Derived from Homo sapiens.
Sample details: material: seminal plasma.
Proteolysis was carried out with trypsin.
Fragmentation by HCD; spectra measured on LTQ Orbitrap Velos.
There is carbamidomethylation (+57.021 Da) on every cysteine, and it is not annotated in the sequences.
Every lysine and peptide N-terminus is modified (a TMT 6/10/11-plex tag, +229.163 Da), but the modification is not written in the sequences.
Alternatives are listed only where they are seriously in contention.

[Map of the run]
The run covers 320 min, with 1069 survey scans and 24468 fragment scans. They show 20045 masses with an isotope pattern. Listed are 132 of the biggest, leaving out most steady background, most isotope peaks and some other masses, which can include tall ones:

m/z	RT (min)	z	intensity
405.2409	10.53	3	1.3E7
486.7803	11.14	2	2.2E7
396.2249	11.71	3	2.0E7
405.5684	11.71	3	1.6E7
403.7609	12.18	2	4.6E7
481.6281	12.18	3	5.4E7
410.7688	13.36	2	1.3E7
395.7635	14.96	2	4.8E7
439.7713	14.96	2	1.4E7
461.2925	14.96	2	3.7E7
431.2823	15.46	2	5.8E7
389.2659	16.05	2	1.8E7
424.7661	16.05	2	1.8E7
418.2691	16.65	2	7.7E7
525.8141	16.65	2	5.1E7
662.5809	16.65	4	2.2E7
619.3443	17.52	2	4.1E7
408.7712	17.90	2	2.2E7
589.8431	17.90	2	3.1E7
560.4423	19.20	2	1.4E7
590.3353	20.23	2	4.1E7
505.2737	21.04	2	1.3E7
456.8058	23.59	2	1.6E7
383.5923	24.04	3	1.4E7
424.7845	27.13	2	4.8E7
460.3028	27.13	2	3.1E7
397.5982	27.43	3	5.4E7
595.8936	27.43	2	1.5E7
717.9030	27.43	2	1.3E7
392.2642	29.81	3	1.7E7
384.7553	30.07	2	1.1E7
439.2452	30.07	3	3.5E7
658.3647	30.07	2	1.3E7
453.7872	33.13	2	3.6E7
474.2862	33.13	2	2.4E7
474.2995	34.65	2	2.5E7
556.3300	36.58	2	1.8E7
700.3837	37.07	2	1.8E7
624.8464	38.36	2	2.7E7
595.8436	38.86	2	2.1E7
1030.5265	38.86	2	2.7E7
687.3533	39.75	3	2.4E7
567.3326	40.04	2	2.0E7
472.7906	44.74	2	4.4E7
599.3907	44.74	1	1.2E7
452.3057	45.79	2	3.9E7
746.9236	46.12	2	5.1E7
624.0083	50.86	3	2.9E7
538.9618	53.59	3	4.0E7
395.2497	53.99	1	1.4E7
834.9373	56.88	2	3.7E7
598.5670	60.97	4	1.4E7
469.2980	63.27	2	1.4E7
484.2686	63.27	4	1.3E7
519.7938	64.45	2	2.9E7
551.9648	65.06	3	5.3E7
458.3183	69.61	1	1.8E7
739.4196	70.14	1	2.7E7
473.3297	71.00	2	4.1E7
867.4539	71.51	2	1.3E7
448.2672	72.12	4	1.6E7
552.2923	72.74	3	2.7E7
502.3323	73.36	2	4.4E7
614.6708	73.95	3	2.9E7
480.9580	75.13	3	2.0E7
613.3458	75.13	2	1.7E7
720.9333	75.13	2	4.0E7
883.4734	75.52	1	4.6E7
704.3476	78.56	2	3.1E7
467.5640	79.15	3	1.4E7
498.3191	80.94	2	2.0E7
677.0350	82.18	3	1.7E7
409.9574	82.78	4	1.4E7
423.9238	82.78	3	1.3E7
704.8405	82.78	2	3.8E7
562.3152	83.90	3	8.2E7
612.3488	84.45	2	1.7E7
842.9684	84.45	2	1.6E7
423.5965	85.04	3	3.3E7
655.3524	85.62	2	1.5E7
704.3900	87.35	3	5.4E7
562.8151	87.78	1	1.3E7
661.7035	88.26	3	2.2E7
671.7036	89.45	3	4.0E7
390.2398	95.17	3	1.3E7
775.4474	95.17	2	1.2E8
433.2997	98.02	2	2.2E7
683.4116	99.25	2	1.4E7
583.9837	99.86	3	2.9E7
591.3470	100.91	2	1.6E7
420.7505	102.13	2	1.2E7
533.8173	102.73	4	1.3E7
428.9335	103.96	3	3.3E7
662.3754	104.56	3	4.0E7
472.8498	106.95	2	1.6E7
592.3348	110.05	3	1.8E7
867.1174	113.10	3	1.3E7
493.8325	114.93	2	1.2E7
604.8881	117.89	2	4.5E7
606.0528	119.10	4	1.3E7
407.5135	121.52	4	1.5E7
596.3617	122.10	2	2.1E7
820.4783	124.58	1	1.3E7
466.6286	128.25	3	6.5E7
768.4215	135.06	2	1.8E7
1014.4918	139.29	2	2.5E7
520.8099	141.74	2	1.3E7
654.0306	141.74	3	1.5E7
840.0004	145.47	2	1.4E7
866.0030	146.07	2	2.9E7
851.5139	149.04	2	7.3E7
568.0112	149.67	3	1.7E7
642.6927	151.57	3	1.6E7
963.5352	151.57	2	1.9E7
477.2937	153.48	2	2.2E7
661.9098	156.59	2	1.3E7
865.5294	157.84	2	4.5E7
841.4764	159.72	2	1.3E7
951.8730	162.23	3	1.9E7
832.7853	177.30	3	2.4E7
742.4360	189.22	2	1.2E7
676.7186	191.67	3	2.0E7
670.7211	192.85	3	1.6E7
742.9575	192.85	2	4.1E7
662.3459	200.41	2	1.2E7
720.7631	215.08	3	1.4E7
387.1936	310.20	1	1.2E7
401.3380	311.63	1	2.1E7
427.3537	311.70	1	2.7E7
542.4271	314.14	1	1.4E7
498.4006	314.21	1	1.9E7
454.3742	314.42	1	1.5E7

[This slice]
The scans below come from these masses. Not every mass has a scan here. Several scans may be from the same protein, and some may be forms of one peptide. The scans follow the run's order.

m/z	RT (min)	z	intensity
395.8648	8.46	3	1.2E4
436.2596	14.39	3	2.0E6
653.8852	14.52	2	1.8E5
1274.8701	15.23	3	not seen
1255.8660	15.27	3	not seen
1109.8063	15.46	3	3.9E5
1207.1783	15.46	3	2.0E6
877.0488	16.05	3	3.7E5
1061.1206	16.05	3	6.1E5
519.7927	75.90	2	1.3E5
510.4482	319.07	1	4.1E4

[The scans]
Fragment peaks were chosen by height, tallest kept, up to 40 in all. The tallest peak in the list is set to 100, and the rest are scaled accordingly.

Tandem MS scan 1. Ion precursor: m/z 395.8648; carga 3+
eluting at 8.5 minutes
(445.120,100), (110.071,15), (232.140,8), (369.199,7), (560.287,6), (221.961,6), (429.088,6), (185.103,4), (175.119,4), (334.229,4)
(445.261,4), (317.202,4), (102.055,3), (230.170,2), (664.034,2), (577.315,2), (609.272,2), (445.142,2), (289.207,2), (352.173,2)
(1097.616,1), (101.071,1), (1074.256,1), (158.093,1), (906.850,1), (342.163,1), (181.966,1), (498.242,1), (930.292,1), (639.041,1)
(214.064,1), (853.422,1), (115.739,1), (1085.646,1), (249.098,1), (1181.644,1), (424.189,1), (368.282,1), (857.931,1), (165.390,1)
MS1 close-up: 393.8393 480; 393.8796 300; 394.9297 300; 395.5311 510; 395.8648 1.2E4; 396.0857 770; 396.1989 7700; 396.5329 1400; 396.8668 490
Interpretation: SQDQEHGR 0.99
From: Semenogelin-2 (SEMG2, Q02383)
Assignments:
101.071	imm. Q
102.055	imm. E
110.071	imm. H
158.093	y1-17
175.119	y1
185.103	y3^2
230.170	intact tag
232.140	y2
289.207	a1
317.202	b1
352.173	y3-17
369.199	y3
445.261	b2
498.242	y4
560.287	b3
609.272	y5-17

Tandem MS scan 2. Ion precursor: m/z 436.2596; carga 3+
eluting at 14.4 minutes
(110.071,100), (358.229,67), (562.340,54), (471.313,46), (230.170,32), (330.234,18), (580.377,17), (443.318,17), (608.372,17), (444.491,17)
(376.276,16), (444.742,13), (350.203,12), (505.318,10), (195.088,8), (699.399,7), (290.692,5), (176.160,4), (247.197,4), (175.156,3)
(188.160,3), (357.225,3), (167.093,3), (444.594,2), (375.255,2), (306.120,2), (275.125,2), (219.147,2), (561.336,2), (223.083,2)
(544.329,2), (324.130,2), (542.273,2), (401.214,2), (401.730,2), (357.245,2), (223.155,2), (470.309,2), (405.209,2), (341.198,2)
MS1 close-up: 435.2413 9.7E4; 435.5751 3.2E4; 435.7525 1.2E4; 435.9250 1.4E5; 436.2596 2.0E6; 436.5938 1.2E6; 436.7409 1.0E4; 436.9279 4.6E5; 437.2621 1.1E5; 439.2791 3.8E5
Interpretation: QLHHGEK 0.99
From: Semenogelin-2 (SEMG2, Q02383)
Assignments:
110.071	imm. H
167.093	int(HG-28)
195.088	int(HG)
230.170	intact tag
275.125	int(HH)
306.120	int(HGE-18)
324.130	int(HGE)
330.234	a1
341.198	y4-18^2
350.203	y4^2
358.229	b1
376.276	y1
401.730	b5^2
443.318	a2
471.313	b2
505.318	y2
544.329	y3-18
562.340	y3
580.377	a3
608.372	b3
699.399	y4

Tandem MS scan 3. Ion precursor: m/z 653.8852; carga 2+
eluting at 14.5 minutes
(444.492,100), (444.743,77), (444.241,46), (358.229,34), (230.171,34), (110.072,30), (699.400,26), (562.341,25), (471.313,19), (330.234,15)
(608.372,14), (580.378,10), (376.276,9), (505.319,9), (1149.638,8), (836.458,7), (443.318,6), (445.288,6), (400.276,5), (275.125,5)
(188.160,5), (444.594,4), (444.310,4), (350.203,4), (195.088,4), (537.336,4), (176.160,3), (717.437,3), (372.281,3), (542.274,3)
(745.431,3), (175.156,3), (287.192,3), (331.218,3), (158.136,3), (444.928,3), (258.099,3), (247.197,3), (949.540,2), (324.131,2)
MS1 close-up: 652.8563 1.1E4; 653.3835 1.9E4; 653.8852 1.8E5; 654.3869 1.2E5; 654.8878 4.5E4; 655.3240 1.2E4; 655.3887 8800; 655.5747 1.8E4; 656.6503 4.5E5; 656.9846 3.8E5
Same neutral mass as scan 2, in a different charge state and at about the same time. Shared peaks include that scan's b1, b2, b3, y1, y2, y3, y4 and y4^2.
Interpretation: QLHHGEK 0.99
From: Semenogelin-2 (SEMG2, Q02383)
Assignments:
110.072	imm. H
230.171	intact tag
324.131	int(HGE)
330.234	a1
350.203	y4^2
358.229	b1
376.276	y1
443.318	a2
471.313	b2
505.319	y2
562.341	y3
580.378	a3
608.372	b3
699.400	y4
717.437	a4
745.431	b4
836.458	y5
949.540	y6

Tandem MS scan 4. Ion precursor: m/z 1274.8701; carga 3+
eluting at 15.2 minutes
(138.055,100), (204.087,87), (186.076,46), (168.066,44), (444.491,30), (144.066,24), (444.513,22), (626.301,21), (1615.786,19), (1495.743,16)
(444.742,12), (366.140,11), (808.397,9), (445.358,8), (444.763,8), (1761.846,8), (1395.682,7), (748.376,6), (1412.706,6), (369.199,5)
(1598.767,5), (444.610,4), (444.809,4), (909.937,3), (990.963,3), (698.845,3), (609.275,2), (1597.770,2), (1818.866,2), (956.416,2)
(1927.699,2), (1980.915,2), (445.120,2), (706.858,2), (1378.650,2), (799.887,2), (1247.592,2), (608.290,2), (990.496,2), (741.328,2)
Interpretation: NLSQDQEHGR with an N-glycan of about 2409 Da, composition not settled, taking the precursor as the M+1 isotope peak 0.90
From: Semenogelin-2 (SEMG2, Q02383)
Assignments:
138.055	HexNAc fragment
144.066	HexNAc fragment
168.066	HexNAc-2H2O
186.076	HexNAc-H2O
204.087	HexNAc
366.140	HexHexNAc
369.199	y3
608.290	y5-18
609.275	y5-17
626.301	y5
706.858	Y0^2
741.328	y6
808.397	Y1^2
909.937	Y2^2
956.416	y8
990.963	Y3^2
1412.706	Y0
1615.786	Y1
1761.846	Y1+Fuc
1818.866	Y2
1980.915	Y3

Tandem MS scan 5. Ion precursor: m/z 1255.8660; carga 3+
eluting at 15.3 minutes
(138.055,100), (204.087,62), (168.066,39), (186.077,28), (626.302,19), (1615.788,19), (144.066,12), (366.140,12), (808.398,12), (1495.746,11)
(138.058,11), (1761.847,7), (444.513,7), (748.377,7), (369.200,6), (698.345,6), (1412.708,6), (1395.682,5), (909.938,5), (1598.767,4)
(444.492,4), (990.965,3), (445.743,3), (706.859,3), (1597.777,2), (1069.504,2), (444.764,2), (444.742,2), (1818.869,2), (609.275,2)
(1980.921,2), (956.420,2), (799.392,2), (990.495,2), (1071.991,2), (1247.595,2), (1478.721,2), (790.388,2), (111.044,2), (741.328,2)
Interpretation: NLSQDQEHGR carrying about 2353 Da of N-glycan of unsettled composition 0.90
From: Semenogelin-2 (SEMG2, Q02383)
Assignments:
138.055	HexNAc fragment
144.066	HexNAc fragment
168.066	HexNAc-2H2O
186.077	HexNAc-H2O
204.087	HexNAc
366.140	HexHexNAc
369.200	y3
609.275	y5-17
626.302	y5
706.859	Y0^2
741.328	y6
808.398	Y1^2
909.938	Y2^2
956.420	y8
990.965	Y3^2
1069.504	y9
1071.991	Y4^2
1412.708	Y0
1615.788	Y1
1818.869	Y2
1980.921	Y3

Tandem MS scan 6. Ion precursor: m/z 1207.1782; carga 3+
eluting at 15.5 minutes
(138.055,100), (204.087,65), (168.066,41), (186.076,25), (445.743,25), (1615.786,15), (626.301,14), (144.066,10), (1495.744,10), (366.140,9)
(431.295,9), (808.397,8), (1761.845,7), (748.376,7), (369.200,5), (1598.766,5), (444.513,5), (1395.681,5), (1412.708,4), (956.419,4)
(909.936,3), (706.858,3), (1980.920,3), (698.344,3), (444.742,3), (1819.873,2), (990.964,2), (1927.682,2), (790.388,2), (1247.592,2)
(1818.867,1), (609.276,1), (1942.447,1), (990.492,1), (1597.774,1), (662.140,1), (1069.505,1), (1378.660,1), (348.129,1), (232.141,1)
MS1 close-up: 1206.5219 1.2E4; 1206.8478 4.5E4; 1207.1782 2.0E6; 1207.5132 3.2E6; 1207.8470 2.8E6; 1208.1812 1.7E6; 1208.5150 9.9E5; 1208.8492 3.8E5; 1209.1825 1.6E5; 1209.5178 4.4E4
Interpretation: NLSQDQEHGR plus an N-glycan near 2206 Da; its composition is open, taking the precursor as the M+1 isotope peak 0.90
From: Semenogelin-2 (SEMG2, Q02383)
Assignments:
138.055	HexNAc fragment
144.066	HexNAc fragment
168.066	HexNAc-2H2O
186.076	HexNAc-H2O
204.087	HexNAc
232.141	y2
366.140	HexHexNAc
369.200	y3
609.276	y5-17
626.301	y5
706.858	Y0^2
808.397	Y1^2
909.936	Y2^2
956.419	y8
990.964	Y3^2
1069.505	y9
1412.708	Y0
1615.786	Y1
1761.845	Y1+Fuc
1818.867	Y2
1819.873	Y2+i
1980.920	Y3

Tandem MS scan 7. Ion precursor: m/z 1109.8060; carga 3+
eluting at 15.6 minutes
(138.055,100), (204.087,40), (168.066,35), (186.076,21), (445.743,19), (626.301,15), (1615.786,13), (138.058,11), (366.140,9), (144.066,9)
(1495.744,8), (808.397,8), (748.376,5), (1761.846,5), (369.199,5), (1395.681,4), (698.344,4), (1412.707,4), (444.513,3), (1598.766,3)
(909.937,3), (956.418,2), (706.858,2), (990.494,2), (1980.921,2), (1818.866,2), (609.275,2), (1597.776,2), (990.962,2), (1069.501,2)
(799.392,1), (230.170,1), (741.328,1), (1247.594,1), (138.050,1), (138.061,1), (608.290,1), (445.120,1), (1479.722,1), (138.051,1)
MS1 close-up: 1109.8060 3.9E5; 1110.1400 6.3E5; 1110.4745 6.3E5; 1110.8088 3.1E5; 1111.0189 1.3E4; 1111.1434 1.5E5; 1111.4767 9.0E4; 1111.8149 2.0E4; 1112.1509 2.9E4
Interpretation: NLSQDQEHGR, glycosylated (about 1915 Da of glycan, composition uncertain) 0.90
From: Semenogelin-2 (SEMG2, Q02383)
Assignments:
138.055	HexNAc fragment
144.066	HexNAc fragment
168.066	HexNAc-2H2O
186.076	HexNAc-H2O
204.087	HexNAc
230.170	intact tag
366.140	HexHexNAc
369.199	y3
608.290	y5-18
609.275	y5-17
626.301	y5
706.858	Y0^2
741.328	y6
808.397	Y1^2
909.937	Y2^2
956.418	y8
990.962	Y3^2
1069.501	y9
1412.707	Y0
1615.786	Y1
1761.846	Y1+Fuc
1818.866	Y2
1980.921	Y3

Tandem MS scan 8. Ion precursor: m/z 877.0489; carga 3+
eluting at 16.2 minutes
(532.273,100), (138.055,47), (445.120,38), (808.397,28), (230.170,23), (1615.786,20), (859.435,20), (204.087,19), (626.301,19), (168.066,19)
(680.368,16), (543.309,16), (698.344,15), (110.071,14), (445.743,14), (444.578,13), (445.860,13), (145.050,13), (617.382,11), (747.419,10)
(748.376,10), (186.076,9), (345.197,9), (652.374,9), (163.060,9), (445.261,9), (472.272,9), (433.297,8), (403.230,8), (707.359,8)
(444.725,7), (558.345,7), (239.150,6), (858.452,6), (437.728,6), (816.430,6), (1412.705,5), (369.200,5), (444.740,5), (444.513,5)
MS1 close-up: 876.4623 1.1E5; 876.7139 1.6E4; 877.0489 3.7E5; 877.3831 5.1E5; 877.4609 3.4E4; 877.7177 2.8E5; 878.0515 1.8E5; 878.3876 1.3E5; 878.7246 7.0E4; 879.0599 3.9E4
Interpretation: N[Glycan:HexNAc2Hex5]LSQDQEHGR 0.90
From: Semenogelin-2 (SEMG2, Q02383)
Assignments:
110.071	imm. H
138.055	HexNAc fragment
168.066	HexNAc-2H2O
186.076	HexNAc-H2O
204.087	HexNAc
230.170	intact tag
369.200	y3
626.301	y5
808.397	Y1^2
1412.705	Y0
1615.786	Y1

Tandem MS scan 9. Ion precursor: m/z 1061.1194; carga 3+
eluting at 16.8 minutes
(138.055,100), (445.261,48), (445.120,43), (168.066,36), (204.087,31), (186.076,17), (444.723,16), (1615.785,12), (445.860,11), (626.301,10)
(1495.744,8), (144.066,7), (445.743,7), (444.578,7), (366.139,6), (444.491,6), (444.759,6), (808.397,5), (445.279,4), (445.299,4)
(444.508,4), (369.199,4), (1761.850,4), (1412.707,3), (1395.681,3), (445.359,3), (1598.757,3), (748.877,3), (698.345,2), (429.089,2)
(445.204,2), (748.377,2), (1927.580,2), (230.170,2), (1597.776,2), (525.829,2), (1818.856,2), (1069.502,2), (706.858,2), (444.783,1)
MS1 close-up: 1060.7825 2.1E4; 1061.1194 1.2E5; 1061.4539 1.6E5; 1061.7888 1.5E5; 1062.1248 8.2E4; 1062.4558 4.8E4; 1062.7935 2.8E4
Interpretation: N[Glycan:HexNAc4Hex5Fuc1]LSQDQEHGR 0.90
From: Semenogelin-2 (SEMG2, Q02383)
Assignments:
138.055	HexNAc fragment
144.066	HexNAc fragment
168.066	HexNAc-2H2O
186.076	HexNAc-H2O
204.087	HexNAc
230.170	intact tag
366.139	HexHexNAc
369.199	y3
626.301	y5
706.858	Y0^2
808.397	Y1^2
1069.502	y9
1412.707	Y0
1615.785	Y1
1761.850	Y1+Fuc
1818.856	Y2

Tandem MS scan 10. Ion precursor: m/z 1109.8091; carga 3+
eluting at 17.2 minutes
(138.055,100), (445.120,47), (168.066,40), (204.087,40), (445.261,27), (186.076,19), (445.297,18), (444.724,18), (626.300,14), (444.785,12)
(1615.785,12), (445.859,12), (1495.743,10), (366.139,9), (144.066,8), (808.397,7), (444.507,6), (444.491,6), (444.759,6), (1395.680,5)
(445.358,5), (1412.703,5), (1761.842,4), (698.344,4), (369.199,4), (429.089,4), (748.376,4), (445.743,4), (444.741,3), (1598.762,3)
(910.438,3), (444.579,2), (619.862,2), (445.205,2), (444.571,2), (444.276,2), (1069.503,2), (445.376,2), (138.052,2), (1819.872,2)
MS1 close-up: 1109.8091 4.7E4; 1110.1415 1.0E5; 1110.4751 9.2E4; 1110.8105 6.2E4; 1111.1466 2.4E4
Interpretation: NLSQDQEHGR with an N-glycan of about 1915 Da, composition not settled 0.90
From: Semenogelin-2 (SEMG2, Q02383)
Assignments:
138.055	HexNAc fragment
144.066	HexNAc fragment
168.066	HexNAc-2H2O
186.076	HexNAc-H2O
204.087	HexNAc
366.139	HexHexNAc
369.199	y3
626.300	y5
808.397	Y1^2
1069.503	y9
1412.703	Y0
1615.785	Y1
1761.842	Y1+Fuc

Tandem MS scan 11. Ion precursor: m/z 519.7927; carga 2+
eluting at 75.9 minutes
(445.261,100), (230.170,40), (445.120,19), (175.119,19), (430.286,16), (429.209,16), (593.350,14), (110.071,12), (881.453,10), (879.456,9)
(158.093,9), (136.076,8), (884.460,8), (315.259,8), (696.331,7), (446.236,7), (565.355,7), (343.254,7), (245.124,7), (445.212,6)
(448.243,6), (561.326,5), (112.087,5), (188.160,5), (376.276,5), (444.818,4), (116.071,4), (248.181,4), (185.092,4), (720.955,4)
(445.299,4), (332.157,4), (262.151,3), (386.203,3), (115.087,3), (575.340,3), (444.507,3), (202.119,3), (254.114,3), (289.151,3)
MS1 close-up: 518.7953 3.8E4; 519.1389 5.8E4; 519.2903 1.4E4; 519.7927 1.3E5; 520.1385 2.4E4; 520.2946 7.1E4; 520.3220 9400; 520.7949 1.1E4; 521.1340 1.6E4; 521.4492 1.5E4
Interpretation: ISYPSSR 0.98
From: Semenogelin-2 (SEMG2, Q02383)
Assignments:
112.087	imm. R-17
136.076	imm. Y
158.093	y1-17
175.119	y1
230.170	intact tag
245.124	y2-17
262.151	y2
315.259	a1
332.157	y3-17
343.254	b1
429.209	y4-17
430.286	b2
446.236	y4
565.355	a3
575.340	b3-18
593.350	b3
696.331	y6

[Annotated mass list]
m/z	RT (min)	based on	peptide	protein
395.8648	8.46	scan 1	SQDQEHGR	SEMG2
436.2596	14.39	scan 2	QLHHGEK	SEMG2
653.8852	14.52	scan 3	QLHHGEK	SEMG2
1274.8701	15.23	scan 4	NLSQDQEHGR plus an N-glycan near 2409 Da; its composition is open, taking the precursor as the M+1 isotope peak	SEMG2
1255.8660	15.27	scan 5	NLSQDQEHGR carrying about 2353 Da of N-glycan of unsettled composition	SEMG2
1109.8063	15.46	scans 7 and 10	NLSQDQEHGR, glycosylated (about 1915 Da of glycan, composition uncertain)	SEMG2
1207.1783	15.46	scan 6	NLSQDQEHGR carrying about 2206 Da of N-glycan of unsettled composition, taking the precursor as the M+1 isotope peak	SEMG2
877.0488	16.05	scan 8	N[Glycan:HexNAc2Hex5]LSQDQEHGR	SEMG2
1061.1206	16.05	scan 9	N[Glycan:HexNAc4Hex5Fuc1]LSQDQEHGR	SEMG2
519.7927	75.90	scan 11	ISYPSSR	SEMG2
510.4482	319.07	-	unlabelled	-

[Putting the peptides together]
- Scans 1, 2, 3, 4, 5, 6, 7, 8, 9, 10 and 11: 4 peptides of Semenogelin-2 (SEMG2, Q02383). These scans cover residues 272-281, 286-292 and 297-303 of its 582 residues.